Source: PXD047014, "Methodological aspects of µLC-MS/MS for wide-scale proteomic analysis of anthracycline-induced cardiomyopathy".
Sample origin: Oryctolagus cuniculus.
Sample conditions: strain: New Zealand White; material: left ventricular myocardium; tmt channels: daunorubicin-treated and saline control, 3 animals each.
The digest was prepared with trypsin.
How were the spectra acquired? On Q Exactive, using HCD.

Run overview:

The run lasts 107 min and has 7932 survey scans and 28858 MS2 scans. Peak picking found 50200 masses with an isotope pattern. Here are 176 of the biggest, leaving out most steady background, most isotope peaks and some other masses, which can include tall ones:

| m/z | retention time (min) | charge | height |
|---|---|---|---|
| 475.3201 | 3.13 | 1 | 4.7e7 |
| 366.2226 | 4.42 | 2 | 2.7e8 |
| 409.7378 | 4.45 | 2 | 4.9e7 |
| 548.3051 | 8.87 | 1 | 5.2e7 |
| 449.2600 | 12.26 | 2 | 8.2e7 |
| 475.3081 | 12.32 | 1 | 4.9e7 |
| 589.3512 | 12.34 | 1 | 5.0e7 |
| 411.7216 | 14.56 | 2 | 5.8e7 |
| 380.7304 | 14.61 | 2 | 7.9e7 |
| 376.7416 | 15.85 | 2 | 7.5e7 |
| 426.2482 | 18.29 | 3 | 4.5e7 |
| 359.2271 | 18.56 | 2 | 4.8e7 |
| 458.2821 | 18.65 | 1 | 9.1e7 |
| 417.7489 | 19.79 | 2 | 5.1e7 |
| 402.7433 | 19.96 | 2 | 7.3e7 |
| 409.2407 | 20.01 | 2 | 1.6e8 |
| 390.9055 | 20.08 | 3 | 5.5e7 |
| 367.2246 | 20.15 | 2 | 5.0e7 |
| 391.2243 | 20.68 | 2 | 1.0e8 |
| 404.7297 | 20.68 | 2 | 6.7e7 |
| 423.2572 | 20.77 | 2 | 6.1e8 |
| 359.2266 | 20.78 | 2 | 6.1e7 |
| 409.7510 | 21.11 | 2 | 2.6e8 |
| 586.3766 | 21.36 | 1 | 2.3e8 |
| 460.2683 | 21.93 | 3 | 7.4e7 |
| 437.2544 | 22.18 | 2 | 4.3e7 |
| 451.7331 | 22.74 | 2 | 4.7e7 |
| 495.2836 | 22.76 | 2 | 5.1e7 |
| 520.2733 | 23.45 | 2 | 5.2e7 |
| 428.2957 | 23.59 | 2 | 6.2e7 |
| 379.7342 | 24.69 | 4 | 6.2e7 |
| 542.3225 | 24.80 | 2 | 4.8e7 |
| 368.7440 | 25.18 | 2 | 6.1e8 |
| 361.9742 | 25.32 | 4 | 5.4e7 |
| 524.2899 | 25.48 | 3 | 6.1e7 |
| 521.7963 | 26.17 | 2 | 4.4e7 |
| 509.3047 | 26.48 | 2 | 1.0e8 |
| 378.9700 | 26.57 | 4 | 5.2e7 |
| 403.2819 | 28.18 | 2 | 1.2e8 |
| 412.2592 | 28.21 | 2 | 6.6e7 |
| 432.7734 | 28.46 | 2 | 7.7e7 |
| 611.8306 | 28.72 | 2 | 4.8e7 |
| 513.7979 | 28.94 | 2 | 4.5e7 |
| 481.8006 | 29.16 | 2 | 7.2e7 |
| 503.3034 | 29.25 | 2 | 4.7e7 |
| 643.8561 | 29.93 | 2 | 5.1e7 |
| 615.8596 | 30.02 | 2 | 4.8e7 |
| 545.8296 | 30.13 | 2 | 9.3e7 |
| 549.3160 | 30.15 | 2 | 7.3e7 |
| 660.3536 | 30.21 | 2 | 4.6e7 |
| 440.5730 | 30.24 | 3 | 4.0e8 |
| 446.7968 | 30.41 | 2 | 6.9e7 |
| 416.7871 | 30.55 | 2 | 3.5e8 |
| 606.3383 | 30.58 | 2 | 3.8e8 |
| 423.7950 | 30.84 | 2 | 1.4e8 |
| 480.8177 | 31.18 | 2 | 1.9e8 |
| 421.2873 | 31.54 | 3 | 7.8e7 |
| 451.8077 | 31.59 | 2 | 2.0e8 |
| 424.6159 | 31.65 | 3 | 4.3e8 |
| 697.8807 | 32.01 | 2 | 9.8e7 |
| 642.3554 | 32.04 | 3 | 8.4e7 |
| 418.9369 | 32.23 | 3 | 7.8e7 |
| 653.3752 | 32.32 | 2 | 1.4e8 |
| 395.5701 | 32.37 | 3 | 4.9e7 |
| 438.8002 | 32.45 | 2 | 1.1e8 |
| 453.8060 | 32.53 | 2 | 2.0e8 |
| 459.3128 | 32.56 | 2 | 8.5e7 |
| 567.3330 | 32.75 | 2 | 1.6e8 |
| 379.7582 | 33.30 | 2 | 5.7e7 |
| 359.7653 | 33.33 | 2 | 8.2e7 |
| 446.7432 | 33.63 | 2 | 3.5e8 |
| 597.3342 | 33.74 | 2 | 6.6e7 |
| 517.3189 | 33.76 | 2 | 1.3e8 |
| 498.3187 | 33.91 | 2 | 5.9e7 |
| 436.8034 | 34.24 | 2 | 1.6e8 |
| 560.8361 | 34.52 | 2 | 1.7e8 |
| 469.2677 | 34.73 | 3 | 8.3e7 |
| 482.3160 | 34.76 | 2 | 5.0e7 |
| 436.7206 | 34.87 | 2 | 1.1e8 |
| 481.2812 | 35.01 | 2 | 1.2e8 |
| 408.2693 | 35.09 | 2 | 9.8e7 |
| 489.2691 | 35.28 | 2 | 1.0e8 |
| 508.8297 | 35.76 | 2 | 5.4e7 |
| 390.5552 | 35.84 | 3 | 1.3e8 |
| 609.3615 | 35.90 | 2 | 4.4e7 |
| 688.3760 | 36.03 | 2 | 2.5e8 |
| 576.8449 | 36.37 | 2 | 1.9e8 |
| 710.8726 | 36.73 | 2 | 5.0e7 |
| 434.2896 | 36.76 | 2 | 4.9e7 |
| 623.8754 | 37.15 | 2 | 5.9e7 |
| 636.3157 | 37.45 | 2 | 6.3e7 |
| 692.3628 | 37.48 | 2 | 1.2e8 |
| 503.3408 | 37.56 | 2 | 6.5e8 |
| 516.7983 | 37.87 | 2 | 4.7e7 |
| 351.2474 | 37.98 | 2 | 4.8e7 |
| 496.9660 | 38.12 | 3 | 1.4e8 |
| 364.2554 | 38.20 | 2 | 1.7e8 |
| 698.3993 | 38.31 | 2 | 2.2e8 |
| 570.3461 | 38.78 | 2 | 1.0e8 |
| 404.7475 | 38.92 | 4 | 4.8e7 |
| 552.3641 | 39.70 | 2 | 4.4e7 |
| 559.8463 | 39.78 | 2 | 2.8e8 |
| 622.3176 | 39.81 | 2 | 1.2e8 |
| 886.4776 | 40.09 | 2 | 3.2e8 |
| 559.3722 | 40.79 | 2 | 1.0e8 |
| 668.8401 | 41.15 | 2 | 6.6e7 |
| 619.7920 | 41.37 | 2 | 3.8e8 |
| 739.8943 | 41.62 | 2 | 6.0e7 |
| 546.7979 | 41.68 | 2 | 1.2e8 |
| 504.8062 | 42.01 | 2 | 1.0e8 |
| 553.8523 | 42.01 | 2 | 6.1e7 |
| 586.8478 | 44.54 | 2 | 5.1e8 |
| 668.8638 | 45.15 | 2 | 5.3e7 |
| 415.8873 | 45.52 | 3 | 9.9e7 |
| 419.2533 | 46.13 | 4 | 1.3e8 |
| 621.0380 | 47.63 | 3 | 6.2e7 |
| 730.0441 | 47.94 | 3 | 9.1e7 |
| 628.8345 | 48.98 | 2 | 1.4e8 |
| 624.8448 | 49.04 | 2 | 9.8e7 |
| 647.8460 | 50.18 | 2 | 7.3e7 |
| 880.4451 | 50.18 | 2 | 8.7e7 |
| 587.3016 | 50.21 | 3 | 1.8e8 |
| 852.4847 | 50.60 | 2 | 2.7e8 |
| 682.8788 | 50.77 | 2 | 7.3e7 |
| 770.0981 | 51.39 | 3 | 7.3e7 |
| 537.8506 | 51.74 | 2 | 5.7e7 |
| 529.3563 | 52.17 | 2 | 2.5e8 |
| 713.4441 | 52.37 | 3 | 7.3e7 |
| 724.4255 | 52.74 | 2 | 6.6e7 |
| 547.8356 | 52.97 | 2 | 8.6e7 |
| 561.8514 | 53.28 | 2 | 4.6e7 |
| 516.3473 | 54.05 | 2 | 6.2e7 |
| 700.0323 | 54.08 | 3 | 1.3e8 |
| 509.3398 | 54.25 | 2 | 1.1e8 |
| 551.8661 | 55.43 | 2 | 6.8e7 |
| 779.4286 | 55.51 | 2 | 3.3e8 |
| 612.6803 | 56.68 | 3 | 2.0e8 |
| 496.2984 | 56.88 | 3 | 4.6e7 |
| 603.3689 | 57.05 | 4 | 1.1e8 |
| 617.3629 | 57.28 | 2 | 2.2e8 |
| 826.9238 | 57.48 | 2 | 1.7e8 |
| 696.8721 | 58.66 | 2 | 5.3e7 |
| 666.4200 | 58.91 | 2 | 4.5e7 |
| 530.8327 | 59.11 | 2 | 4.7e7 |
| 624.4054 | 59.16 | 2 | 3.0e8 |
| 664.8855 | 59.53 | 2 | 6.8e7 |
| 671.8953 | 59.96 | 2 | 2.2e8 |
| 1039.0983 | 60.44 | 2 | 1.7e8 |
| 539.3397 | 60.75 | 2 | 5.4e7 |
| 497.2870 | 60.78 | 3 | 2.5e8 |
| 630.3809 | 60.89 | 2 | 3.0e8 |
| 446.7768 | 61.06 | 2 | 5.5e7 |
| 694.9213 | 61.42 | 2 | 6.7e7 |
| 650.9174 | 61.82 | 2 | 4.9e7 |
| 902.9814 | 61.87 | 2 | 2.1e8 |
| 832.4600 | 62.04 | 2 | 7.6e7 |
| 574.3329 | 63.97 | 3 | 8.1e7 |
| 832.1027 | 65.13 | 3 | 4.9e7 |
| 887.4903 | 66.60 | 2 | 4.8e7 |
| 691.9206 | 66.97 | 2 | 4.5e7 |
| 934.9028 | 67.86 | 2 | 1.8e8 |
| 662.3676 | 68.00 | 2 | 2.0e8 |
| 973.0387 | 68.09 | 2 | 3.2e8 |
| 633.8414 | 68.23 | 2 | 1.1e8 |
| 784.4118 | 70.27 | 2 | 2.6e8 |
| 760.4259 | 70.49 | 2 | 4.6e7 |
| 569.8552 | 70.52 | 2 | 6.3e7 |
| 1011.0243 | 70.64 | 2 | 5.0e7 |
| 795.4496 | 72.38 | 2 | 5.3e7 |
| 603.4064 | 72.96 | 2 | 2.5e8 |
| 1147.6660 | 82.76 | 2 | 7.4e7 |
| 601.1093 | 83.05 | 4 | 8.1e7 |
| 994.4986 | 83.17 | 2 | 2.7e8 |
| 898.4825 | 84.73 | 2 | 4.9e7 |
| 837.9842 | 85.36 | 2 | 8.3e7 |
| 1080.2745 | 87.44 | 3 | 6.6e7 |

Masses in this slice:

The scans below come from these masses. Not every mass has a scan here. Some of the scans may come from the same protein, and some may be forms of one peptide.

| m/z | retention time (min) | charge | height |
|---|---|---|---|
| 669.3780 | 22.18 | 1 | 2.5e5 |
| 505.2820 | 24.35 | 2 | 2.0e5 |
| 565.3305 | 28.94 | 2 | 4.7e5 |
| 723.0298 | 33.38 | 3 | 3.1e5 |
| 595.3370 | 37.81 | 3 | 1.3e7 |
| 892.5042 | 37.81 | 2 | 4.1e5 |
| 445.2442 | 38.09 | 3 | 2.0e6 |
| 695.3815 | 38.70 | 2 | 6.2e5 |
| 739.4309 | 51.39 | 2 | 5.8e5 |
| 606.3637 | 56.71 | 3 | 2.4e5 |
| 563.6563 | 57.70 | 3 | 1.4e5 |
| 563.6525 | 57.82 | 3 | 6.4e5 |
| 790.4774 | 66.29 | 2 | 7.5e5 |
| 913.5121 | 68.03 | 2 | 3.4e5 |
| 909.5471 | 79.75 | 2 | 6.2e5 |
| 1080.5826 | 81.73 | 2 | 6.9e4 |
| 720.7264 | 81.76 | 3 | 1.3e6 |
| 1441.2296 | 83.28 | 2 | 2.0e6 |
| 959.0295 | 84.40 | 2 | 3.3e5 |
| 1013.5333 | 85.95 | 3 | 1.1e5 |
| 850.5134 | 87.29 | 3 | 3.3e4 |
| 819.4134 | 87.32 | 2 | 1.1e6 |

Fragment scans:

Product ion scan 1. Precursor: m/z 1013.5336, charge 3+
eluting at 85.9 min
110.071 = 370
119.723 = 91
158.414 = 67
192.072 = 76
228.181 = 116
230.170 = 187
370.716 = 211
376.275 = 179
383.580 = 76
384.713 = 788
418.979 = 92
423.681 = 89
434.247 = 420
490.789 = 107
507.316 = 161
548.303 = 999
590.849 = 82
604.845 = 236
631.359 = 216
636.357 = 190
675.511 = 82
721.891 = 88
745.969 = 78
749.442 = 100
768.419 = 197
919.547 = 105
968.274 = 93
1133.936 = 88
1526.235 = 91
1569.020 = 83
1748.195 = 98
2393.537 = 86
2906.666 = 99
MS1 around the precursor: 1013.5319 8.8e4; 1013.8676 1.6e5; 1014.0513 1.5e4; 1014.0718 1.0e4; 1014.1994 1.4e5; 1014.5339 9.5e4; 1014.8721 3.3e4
Assignment: [TMT6plex]-AATTGHVIDIYAC[Methylthio]ALDQTGLLEMK[TMT6plex] (confidence 99%)
Source protein: Protein transport protein SEC23 (SEC23A, G1SY70)
Peaks accounted for:
ion	m/z
y1	376.275
y2	507.316
y3	636.357
y4	749.442
y6	919.547
b5	631.359
b6	768.419
b6^2	384.713
b7^2	434.247
b8^2	490.789
b9^2	548.303
b10^2	604.845
b12^2	721.891
H immonium	110.071
whole tag	230.170

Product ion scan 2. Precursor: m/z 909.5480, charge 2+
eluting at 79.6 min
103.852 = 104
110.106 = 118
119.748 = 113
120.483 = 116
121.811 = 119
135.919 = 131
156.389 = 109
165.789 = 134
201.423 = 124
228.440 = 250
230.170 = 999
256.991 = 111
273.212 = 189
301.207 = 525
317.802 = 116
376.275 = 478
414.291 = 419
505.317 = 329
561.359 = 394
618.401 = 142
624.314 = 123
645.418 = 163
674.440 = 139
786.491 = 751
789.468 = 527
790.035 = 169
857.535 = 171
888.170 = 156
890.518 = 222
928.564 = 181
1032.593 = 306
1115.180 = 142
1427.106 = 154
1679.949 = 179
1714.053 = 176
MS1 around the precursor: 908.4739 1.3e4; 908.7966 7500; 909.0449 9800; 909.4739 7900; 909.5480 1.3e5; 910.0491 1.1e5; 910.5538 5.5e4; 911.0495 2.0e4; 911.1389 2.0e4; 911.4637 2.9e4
Assignment: [TMT6plex]-ALFLDTAAPAIEK[TMT6plex] (confidence 99%)
Source protein: Mitochondrial ribosomal protein L41 (MRPL41, G1SQS5)
Peaks accounted for:
ion	m/z
y1	376.275
y2	505.317
y3	618.401
y5	786.491
y6	857.535
y7	928.564
b1	301.207
b2	414.291
b3	561.359
b4	674.440
b5	789.468
b6	890.518
b8	1032.593
a1	273.212
whole tag	230.170

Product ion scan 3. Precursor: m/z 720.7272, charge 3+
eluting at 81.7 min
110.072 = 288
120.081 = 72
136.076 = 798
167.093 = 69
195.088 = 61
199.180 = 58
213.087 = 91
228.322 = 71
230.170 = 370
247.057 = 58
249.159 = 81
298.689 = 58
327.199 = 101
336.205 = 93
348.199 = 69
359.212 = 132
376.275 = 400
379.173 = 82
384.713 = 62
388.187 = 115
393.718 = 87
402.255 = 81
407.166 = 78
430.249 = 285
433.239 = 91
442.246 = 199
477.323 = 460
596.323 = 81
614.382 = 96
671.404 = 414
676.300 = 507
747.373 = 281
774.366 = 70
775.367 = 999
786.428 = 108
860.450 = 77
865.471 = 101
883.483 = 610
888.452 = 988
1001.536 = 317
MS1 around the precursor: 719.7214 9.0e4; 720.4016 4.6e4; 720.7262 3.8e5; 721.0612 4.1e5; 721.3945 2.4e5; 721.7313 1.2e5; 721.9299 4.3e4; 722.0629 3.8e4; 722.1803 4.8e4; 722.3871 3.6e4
Assignment: [TMT6plex]-EAPC[Methylthio]VLIYIPDGHTK[TMT6plex] (confidence 99%)
Source protein: Bifunctional glutamate/proline--tRNA ligase (EPRS1, G1T2I4)
Peaks accounted for:
ion	m/z
y1	376.275
y2	477.323
y3	614.382
y4	671.404
y4^2	336.205
y5	786.428
y5^2	393.718
y6	883.483
y6^2	442.246
b1	359.212
b2	430.249
b4	676.300
b5	775.367
b6	888.452
b7	1001.536
y3-H2O^2	298.689
y4-H2O^2	327.199
y5-H2O^2	384.713
y6-H2O	865.471
y6-H2O^2	433.239
a2	402.255
a5	747.373
internal-GH-CO	167.093
internal-GH	195.088
internal-PD	213.087
internal-PC[Methylthio]	247.057
internal-PDGH	407.166
H immonium	110.072
Y immonium	136.076
whole tag	230.170

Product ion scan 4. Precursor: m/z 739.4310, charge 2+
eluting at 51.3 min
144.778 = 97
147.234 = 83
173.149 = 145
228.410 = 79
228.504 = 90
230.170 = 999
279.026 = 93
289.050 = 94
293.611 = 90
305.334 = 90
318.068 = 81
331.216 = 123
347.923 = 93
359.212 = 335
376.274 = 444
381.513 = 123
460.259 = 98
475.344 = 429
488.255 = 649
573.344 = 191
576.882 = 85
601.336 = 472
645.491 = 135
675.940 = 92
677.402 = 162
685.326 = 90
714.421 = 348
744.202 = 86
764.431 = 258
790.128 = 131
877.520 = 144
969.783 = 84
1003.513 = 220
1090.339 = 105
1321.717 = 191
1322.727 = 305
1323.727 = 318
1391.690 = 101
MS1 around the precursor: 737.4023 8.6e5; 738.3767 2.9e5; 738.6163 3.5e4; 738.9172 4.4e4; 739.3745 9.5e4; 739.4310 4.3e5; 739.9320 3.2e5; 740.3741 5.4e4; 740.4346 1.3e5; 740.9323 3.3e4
Assignment: [TMT6plex]-EEIISSDVK[TMT6plex] (confidence 99%)
Source protein: Xin actin binding repeat containing 2 (XIRP2, A0A5F9DJ01)
Peaks accounted for:
ion	m/z
y1	376.274
y2	475.344
y4	677.402
y5	764.431
y6	877.520
b1	359.212
b2	488.255
b3	601.336
b4	714.421
b7	1003.513
a1	331.216
a2	460.259
a3	573.344
whole tag	230.170

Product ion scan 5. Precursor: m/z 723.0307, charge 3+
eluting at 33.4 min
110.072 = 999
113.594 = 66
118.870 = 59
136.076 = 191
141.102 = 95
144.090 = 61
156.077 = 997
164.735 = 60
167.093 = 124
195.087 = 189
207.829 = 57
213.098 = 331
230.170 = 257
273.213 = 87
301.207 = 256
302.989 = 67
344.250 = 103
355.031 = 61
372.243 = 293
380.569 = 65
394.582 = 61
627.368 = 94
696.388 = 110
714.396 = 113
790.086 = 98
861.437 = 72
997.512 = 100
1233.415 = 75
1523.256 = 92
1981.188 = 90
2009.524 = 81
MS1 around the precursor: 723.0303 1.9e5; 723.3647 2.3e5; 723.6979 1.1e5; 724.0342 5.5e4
Assignment: no confident match

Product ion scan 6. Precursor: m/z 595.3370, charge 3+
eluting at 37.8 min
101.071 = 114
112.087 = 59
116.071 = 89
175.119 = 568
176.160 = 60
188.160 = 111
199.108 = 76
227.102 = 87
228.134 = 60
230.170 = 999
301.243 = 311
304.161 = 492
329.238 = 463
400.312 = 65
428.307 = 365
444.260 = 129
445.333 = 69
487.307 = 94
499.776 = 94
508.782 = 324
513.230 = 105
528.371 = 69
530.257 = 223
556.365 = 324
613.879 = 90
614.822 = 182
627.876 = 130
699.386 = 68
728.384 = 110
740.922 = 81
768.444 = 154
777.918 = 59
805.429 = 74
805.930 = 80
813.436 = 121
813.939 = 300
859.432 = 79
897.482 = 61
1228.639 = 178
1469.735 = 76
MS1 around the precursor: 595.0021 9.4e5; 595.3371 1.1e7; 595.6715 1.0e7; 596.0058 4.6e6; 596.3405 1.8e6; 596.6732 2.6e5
Assignment: [TMT6plex]-VVQPDEK[TMT6plex]PEER (confidence 99%)
Source protein: NAD(P)(+)--arginine ADP-ribosyltransferase (ART3, A0A5F9C2N4)
Peaks accounted for:
ion	m/z
y1	175.119
y2	304.161
y4	530.257
y5^2	444.260
y6^2	508.782
y8	1228.639
y8^2	614.822
y10^2	728.384
b1	329.238
b2	428.307
b3	556.365
b5	768.444
b6	897.482
b7^2	627.876
b9^2	740.922
y4-NH3	513.230
y6-H2O^2	499.776
a1	301.243
a2	400.312
a3	528.371
internal-PE-CO	199.108
internal-PE	227.102
internal-VQ	228.134
internal-EK[TMT6plex]	487.307
internal-PDEK[TMT6plex]	699.386
Q immonium	101.071
R-NH3 immonium	112.087
whole tag	230.170

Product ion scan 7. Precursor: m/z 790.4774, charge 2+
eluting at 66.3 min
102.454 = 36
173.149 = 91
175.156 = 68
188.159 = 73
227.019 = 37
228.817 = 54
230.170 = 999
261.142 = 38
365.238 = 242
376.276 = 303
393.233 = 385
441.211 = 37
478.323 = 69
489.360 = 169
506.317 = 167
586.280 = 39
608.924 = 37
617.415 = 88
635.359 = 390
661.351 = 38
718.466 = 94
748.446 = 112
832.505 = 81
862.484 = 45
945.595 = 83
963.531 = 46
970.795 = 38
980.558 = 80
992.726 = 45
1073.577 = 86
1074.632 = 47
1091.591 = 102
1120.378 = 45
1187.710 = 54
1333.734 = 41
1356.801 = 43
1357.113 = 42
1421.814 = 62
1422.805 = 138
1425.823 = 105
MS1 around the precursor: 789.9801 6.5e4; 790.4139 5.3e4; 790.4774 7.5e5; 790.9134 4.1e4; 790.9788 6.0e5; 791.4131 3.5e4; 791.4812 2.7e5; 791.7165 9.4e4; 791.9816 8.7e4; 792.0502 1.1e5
Assignment: [TMT6plex]-YLELNTQIK[TMT6plex] (confidence 99%)
Source protein: Coiled-coil domain-containing protein 141 (CCDC141, G1TCQ3)
Peaks accounted for:
ion	m/z
y1	376.276
y2	489.360
y3	617.415
y4	718.466
y5	832.505
y6	945.595
y7	1074.632
y8	1187.710
b1	393.233
b2	506.317
b3	635.359
b4	748.446
b5	862.484
b6	963.531
b7	1091.591
b7-H2O	1073.577
a1	365.238
a2	478.323
whole tag	230.170

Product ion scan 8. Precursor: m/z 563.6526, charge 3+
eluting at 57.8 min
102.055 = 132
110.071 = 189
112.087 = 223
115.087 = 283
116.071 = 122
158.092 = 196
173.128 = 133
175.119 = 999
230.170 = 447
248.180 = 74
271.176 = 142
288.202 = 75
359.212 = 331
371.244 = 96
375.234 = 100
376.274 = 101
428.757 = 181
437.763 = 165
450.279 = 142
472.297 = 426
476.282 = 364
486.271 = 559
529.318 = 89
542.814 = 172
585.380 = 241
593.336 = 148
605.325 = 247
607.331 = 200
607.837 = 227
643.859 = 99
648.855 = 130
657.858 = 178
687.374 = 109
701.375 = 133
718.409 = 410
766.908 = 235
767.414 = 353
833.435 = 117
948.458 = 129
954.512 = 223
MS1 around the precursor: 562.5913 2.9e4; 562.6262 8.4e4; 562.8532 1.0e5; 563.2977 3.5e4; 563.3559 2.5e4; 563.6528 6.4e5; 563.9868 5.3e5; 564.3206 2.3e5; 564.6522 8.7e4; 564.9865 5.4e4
Assignment: [TMT6plex]-ELIRDDLETSLR (confidence 99%)
Source protein: Xin actin binding repeat containing 2 (XIRP2, A0A5F9DJ01)
Peaks accounted for:
ion	m/z
y1	175.119
y2	288.202
y3	375.234
y4	476.282
y5	605.325
y6	718.409
y7	833.435
y8	948.458
b1	359.212
b2	472.297
b3	585.380
b4^2	371.244
b5^2	428.757
b6^2	486.271
b7^2	542.814
b8^2	607.331
b9^2	657.858
b10^2	701.375
y1-NH3	158.092
y2-NH3	271.176
b6-NH3	954.512
b9-H2O^2	648.855
E immonium	102.055
R-NH3 immonium	112.087
whole tag	230.170
b8^2 M+1	607.837

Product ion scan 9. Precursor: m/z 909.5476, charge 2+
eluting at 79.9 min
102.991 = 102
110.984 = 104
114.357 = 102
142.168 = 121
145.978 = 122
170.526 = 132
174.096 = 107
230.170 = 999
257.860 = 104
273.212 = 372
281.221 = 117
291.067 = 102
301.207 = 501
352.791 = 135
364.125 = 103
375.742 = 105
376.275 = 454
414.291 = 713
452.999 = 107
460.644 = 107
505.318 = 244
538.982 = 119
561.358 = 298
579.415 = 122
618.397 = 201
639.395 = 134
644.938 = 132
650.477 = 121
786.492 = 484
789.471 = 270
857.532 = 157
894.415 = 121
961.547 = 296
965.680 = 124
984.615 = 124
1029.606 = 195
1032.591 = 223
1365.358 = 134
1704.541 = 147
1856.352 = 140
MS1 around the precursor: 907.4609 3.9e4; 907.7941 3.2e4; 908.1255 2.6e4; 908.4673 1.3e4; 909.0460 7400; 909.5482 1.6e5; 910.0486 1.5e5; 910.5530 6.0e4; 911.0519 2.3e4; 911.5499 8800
Same precursor as scan 2 and at about the same time. Shared peaks include scan 2's b3, b5, b8, y1, y2, y3, y5 and y6.
Assignment: [TMT6plex]-ALFLDTAAPAIEK[TMT6plex] (confidence 99%)
Source protein: Mitochondrial ribosomal protein L41 (MRPL41, G1SQS5)
Peaks accounted for:
ion	m/z
y1	376.275
y2	505.318
y3	618.397
y5	786.492
y6	857.532
y8	1029.606
b1	301.207
b2	414.291
b3	561.358
b5	789.471
b7	961.547
b8	1032.591
a1	273.212
whole tag	230.170

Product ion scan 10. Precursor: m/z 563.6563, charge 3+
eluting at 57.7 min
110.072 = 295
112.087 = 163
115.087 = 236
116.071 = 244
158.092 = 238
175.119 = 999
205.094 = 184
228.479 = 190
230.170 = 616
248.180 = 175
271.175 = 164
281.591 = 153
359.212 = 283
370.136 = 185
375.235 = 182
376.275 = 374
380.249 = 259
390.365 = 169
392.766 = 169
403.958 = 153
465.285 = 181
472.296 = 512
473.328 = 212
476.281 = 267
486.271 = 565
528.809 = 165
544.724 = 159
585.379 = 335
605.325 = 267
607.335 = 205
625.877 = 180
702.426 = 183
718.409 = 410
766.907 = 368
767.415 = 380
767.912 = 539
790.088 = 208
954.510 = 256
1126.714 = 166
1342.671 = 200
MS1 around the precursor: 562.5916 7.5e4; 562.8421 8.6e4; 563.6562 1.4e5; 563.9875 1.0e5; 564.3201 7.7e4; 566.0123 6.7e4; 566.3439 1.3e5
Same precursor as scan 8 and at about the same time. The peaks in common include that scan's b3, b6^2, b8^2, y1, y3, y4, y5 and y6.
Assignment: [TMT6plex]-ELIRDDLETSLR (confidence 90%)
Source protein: Xin actin binding repeat containing 2 (XIRP2, A0A5F9DJ01)
Peaks accounted for:
ion	m/z
y1	175.119
y3	375.235
y4	476.281
y5	605.325
y6	718.409
b1	359.212
b2	472.296
b3	585.379
b6^2	486.271
b8^2	607.335
y1-NH3	158.092
y2-NH3	271.175
b6-NH3	954.510
R-NH3 immonium	112.087
whole tag	230.170

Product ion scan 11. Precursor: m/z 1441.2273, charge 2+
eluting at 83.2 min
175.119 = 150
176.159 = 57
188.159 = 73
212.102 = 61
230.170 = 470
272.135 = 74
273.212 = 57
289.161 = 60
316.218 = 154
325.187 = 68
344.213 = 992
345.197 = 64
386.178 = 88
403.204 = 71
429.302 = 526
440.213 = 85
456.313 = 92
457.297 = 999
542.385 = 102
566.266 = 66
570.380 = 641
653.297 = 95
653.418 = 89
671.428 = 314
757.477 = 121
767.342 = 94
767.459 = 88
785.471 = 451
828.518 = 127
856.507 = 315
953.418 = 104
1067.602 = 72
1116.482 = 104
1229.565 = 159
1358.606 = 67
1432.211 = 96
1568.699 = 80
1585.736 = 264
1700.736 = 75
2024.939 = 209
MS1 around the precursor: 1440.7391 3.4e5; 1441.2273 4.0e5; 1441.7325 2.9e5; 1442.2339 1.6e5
Assignment: [TMT6plex]-NIITNAPNLDNIELYWNSYNNR at M+1 (confidence 99%)
Source protein: Protein NDRG2 (NDRG2, A0A5F9CRD1)
Peaks accounted for:
ion	m/z
y1	175.119
y2	289.161
y3	403.204
y4	566.266
y5	653.297
y6	767.342
y7	953.418
y8	1116.482
y9	1229.565
y10	1358.606
y12	1585.736
y16	2024.939
b1	344.213
b2	457.297
b3	570.380
b4	671.428
b5	785.471
b6	856.507
b8	1067.602
y2-NH3	272.135
y3-NH3	386.178
y12-NH3	1568.699
b4-H2O	653.418
b5-H2O	767.459
a1	316.218
a2	429.302
a3	542.385
a5	757.477
a6	828.518
prec-NH3^2	1432.211
internal-PN	212.102
internal-PNL	325.187
internal-PNLD	440.213
whole tag	230.170

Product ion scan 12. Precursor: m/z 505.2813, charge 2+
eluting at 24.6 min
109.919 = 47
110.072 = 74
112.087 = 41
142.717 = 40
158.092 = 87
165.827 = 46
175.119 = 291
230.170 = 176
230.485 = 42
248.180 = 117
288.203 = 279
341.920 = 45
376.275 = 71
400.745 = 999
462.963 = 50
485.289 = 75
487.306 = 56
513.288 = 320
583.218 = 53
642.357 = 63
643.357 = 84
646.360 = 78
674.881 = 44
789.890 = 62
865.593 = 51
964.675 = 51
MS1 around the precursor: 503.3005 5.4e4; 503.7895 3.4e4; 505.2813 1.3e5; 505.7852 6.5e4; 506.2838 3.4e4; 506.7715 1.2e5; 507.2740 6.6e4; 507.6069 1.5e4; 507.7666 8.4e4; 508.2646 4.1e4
Assignment: no reliable match

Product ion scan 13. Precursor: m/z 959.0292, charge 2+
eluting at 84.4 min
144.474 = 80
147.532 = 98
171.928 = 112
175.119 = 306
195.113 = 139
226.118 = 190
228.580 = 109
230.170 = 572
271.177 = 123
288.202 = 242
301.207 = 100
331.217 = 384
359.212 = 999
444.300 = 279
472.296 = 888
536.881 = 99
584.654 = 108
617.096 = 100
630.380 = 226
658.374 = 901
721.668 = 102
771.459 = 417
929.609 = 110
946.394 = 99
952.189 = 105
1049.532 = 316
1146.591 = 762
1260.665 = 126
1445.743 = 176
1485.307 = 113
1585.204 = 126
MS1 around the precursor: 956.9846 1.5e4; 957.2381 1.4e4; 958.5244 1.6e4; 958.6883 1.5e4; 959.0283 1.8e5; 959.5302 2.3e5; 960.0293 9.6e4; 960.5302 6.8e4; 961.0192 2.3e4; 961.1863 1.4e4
Assignment: [TMT6plex]-EIWLPPPQFYEIR (confidence 95%)
Source protein: Acyl-coenzyme A diphosphatase NUDT19 (NUDT19, A0A5F9DVG9)
Peaks accounted for:
ion	m/z
y1	175.119
y2	288.202
y8	1049.532
y9	1146.591
y11	1445.743
b1	359.212
b2	472.296
b3	658.374
b4	771.459
y2-NH3	271.177
a1	331.217
a2	444.300
a3	630.380
internal-PP	195.113
internal-PQ	226.118
whole tag	230.170

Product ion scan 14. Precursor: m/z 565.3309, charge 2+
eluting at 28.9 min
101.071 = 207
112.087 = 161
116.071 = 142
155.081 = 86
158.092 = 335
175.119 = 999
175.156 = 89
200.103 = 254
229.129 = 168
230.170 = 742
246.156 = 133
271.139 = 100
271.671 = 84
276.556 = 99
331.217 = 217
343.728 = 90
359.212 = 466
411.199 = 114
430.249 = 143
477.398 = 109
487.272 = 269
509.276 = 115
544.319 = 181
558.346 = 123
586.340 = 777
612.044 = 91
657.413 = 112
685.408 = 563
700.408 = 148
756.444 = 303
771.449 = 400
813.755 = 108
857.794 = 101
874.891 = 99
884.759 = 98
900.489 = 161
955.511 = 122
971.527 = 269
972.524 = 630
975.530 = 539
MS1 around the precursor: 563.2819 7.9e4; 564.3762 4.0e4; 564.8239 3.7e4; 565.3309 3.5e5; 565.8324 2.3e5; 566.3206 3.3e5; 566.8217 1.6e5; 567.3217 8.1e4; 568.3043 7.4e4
Assignment: [TMT6plex]-EAGVVAQAR (confidence 99%)
Source protein: NAD-capped RNA hydrolase NUDT12 (NUDT12, G1TE35)
Peaks accounted for:
ion	m/z
y1	175.119
y2	246.156
y5	544.319
y7	700.408
y8	771.449
b1	359.212
b2	430.249
b3	487.272
b4	586.340
b5	685.408
b6	756.444
y1-NH3	158.092
y2-NH3	229.129
a1	331.217
a4	558.346
a5	657.413
internal-AQ	200.103
internal-AQA	271.139
Q immonium	101.071
R-NH3 immonium	112.087
whole tag	230.170

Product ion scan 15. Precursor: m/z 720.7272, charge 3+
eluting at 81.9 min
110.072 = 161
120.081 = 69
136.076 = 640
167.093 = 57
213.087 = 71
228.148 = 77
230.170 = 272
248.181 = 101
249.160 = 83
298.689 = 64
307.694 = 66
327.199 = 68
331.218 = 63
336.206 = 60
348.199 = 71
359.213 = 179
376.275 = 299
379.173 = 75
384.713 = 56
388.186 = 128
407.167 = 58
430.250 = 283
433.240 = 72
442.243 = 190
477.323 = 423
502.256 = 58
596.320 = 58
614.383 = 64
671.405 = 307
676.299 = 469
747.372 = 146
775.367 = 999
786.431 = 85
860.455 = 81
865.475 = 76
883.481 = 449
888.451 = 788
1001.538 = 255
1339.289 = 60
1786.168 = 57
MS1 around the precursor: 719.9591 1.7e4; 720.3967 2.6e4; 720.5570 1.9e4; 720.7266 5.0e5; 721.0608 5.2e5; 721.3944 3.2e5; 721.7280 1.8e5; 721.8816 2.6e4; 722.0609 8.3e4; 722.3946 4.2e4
The same precursor as scan 3 and at about the same time. Shared peaks include scan 3's y1, y2, y3, y4, y4^2, y5, y6 and y6^2.
Assignment: [TMT6plex]-EAPC[Methylthio]VLIYIPDGHTK[TMT6plex] (confidence 99%)
Source protein: Bifunctional glutamate/proline--tRNA ligase (EPRS1, G1T2I4)
Peaks accounted for:
ion	m/z
y1	376.275
y2	477.323
y3	614.383
y3^2	307.694
y4	671.405
y4^2	336.206
y5	786.431
y6	883.481
y6^2	442.243
b1	359.213
b2	430.250
b4	676.299
b5	775.367
b6	888.451
b7	1001.538
y3-H2O^2	298.689
y4-H2O^2	327.199
y5-H2O^2	384.713
y6-H2O	865.475
y6-H2O^2	433.240
a1	331.218
a5	747.372
a6	860.455
internal-PD	213.087
internal-PDGH	407.167
H immonium	110.072
Y immonium	136.076
whole tag	230.170

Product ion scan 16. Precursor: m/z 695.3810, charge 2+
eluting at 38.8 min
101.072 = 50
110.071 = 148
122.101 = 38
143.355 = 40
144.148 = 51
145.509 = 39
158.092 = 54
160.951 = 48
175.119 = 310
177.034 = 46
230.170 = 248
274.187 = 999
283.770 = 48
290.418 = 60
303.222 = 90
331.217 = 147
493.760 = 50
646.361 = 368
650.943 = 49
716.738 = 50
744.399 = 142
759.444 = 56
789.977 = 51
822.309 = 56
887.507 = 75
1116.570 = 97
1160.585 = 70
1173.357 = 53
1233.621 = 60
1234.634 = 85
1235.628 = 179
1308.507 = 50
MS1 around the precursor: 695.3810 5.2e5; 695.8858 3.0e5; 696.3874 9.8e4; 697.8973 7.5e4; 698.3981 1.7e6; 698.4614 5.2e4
Assignment: [TMT6plex]-TVTDIQGGDVR (confidence 99%)
Source protein: Xin actin binding repeat containing 2 (XIRP2, A0A5F9DJ01)
Peaks accounted for:
ion	m/z
y1	175.119
y2	274.187
y7	744.399
b1	331.217
b4	646.361
b5	759.444
b6	887.507
b9	1116.570
y1-NH3	158.092
a1	303.222
Q immonium	101.072
whole tag	230.170

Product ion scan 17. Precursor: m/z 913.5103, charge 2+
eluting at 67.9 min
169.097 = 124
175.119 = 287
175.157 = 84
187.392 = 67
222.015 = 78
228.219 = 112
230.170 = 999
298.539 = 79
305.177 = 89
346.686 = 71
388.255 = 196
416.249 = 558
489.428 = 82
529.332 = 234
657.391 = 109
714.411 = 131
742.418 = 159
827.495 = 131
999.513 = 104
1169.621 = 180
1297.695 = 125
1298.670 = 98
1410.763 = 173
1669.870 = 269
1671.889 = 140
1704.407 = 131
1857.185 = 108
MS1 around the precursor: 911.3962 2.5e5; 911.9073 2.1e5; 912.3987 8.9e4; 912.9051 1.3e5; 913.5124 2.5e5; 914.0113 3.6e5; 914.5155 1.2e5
Assignment: [TMT6plex]-WIQGLQETNPALAR (confidence 99%)
Source protein: Evolutionarily conserved signaling intermediate in Toll pathway, mitochondrial (ECSIT, G1SLP7)
Peaks accounted for:
ion	m/z
y1	175.119
y7	742.418
y9	999.513
y11	1169.621
y13	1410.763
b1	416.249
b2	529.332
b3	657.391
b4	714.411
b5	827.495
a1	388.255
internal-PA	169.097
whole tag	230.170

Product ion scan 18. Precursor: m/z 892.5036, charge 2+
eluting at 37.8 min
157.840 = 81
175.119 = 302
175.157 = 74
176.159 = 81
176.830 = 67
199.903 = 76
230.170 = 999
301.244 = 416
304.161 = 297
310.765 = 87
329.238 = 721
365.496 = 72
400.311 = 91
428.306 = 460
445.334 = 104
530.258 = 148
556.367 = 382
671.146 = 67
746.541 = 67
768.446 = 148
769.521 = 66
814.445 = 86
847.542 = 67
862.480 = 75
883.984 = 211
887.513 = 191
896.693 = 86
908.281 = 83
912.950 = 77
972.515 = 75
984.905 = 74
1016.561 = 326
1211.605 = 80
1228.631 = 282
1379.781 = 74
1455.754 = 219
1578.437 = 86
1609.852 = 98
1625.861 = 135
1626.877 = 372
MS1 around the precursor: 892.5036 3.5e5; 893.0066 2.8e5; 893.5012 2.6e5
Same neutral mass as scan 6, at another charge and at about the same time. Shared peaks include that scan's b1, b2, b3, b5, y1, y2, y4 and y8.
Assignment: [TMT6plex]-VVQPDEK[TMT6plex]PEER (confidence 99%)
Source protein: NAD(P)(+)--arginine ADP-ribosyltransferase (ART3, A0A5F9C2N4)
Peaks accounted for:
ion	m/z
y1	175.119
y2	304.161
y4	530.258
y5	887.513
y6	1016.561
y8	1228.631
y10	1455.754
b1	329.238
b2	428.306
b3	556.367
b5	768.446
y8-NH3	1211.605
a1	301.244
a2	400.311
prec-NH3^2	883.984
whole tag	230.170

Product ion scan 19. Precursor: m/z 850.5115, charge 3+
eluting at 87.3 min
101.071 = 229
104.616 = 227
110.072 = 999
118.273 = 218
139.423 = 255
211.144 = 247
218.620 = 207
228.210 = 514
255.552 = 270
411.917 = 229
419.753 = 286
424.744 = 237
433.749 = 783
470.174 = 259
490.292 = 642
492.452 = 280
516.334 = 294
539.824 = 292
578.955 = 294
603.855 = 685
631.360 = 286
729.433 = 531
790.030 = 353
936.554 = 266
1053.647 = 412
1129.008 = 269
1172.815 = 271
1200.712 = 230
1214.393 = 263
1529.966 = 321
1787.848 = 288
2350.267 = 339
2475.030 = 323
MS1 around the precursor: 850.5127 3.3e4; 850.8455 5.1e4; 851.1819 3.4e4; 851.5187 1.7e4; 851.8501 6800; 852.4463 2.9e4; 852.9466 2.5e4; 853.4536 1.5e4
Assignment: unidentified

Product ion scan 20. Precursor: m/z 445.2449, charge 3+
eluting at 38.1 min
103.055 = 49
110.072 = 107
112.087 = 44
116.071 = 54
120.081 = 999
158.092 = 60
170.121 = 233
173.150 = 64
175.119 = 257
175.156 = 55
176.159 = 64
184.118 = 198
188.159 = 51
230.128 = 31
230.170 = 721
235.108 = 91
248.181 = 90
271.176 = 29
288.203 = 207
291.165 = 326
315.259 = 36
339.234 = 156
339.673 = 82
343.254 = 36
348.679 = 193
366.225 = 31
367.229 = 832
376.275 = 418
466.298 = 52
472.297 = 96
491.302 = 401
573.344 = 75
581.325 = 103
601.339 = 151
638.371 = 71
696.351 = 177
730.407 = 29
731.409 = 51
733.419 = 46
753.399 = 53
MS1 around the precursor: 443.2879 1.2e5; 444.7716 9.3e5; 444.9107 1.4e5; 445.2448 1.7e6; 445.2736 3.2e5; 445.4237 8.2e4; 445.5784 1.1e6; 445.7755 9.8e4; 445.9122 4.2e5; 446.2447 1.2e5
Assignment: [TMT6plex]-HVDDFDK[TMT6plex] (confidence 99%)
Source protein: Coiled-coil domain-containing protein 141 (CCDC141, G1TCQ3)
Peaks accounted for:
ion	m/z
y1	376.275
y2	491.302
y3	638.371
y4	753.399
b1	367.229
b1^2	184.118
b2	466.298
b3	581.325
b3^2	291.165
b4	696.351
b4^2	348.679
b4-H2O^2	339.673
a1	339.234
H immonium	110.072
F immonium	120.081
whole tag	230.170

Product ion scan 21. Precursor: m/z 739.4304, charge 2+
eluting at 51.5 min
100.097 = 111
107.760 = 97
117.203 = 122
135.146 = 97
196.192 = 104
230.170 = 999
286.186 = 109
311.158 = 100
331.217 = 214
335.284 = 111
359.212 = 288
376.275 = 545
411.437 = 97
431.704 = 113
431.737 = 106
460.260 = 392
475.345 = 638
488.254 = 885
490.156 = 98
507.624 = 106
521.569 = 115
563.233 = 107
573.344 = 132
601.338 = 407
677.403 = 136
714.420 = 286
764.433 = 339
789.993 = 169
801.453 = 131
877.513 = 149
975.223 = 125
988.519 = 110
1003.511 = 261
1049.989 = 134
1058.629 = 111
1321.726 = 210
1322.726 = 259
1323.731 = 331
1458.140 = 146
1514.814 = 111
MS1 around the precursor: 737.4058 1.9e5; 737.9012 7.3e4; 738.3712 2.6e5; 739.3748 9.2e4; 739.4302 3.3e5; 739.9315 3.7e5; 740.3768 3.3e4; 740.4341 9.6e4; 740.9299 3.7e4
The same precursor as scan 4 and at about the same time. The peaks in common include that scan's b3, b4, b7, y1, y2, y4, y5 and y6.
Assignment: [TMT6plex]-EEIISSDVK[TMT6plex] (confidence 99%)
Source protein: Xin actin binding repeat containing 2 (XIRP2, A0A5F9DJ01)
Peaks accounted for:
ion	m/z
y1	376.275
y2	475.345
y4	677.403
y5	764.433
y6	877.513
b1	359.212
b2	488.254
b3	601.338
b4	714.420
b5	801.453
b7	1003.511
a1	331.217
a2	460.260
a3	573.344
whole tag	230.170

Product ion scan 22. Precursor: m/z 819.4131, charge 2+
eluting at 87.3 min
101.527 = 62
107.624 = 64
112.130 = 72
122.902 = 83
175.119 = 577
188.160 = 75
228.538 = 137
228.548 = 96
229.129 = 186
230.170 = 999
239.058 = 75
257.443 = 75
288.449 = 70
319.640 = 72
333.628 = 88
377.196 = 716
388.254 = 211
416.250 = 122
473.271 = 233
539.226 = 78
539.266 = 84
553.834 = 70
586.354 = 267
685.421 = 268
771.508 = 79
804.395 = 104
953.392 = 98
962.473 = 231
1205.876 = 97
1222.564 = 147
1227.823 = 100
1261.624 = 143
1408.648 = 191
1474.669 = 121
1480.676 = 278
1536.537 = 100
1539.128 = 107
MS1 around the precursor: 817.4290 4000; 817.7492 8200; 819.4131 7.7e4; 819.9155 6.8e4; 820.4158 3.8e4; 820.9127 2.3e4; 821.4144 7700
Assignment: [TMT6plex]-WGLVC[Methylthio]AGLADMAR (confidence 99%)
Source protein: Mitochondrial pyruvate carrier (ADCY10, A0A5F9D6I2)
Peaks accounted for:
ion	m/z
y1	175.119
y3	377.196
y8	804.395
y9	953.392
y12	1222.564
b1	416.250
b2	473.271
b3	586.354
b4	685.421
b7	962.473
b10	1261.624
y2-NH3	229.129
a1	388.254
whole tag	230.170

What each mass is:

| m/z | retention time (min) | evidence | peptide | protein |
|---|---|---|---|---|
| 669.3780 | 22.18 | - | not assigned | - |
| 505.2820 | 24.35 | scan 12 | not assigned | - |
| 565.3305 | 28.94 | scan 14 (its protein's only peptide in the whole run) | [TMT6plex]-EAGVVAQAR | NUDT12 (rests on one peptide) |
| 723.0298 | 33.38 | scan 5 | not assigned | - |
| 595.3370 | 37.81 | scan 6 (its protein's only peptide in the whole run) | [TMT6plex]-VVQPDEK[TMT6plex]PEER | ART3 (rests on one peptide) |
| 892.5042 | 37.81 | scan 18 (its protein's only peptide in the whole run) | [TMT6plex]-VVQPDEK[TMT6plex]PEER | ART3 (rests on one peptide) |
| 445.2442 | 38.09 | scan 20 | [TMT6plex]-HVDDFDK[TMT6plex] | CCDC141 |
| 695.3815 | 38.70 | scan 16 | [TMT6plex]-TVTDIQGGDVR | XIRP2 |
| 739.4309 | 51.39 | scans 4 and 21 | [TMT6plex]-EEIISSDVK[TMT6plex] | XIRP2 |
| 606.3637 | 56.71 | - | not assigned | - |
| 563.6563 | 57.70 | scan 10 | [TMT6plex]-ELIRDDLETSLR | XIRP2 |
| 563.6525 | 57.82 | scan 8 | [TMT6plex]-ELIRDDLETSLR | XIRP2 |
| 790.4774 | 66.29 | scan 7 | [TMT6plex]-YLELNTQIK[TMT6plex] | CCDC141 |
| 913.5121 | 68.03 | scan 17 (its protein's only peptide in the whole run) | [TMT6plex]-WIQGLQETNPALAR | ECSIT (rests on one peptide) |
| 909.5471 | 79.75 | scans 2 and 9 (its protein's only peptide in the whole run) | [TMT6plex]-ALFLDTAAPAIEK[TMT6plex] | MRPL41 (rests on one peptide) |
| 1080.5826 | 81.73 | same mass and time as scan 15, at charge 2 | [TMT6plex]-EAPC[Methylthio]VLIYIPDGHTK[TMT6plex] | EPRS1 |
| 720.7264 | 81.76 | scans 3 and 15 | [TMT6plex]-EAPC[Methylthio]VLIYIPDGHTK[TMT6plex] | EPRS1 |
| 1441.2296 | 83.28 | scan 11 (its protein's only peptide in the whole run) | [TMT6plex]-NIITNAPNLDNIELYWNSYNNR at M+1 | NDRG2 (rests on one peptide) |
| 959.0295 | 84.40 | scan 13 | [TMT6plex]-EIWLPPPQFYEIR | NUDT19 |
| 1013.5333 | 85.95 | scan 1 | [TMT6plex]-AATTGHVIDIYAC[Methylthio]ALDQTGLLEMK[TMT6plex] | SEC23A |
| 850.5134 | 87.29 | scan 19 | not assigned | - |
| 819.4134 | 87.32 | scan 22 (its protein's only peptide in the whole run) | [TMT6plex]-WGLVC[Methylthio]AGLADMAR | ADCY10 (rests on one peptide) |

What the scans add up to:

- Scans 4, 8, 10, 16 and 21: 3 peptides of Xin actin binding repeat containing 2 (XIRP2, A0A5F9DJ01). These scans cover residues 1255-1265, 1507-1515 and 1907-1918 of its 3529 residues.
- Scans 7 and 20: 2 peptides of Coiled-coil domain-containing protein 141 (CCDC141, G1TCQ3). These scans cover residues 501-509 and 990-996 of its 1529 residues.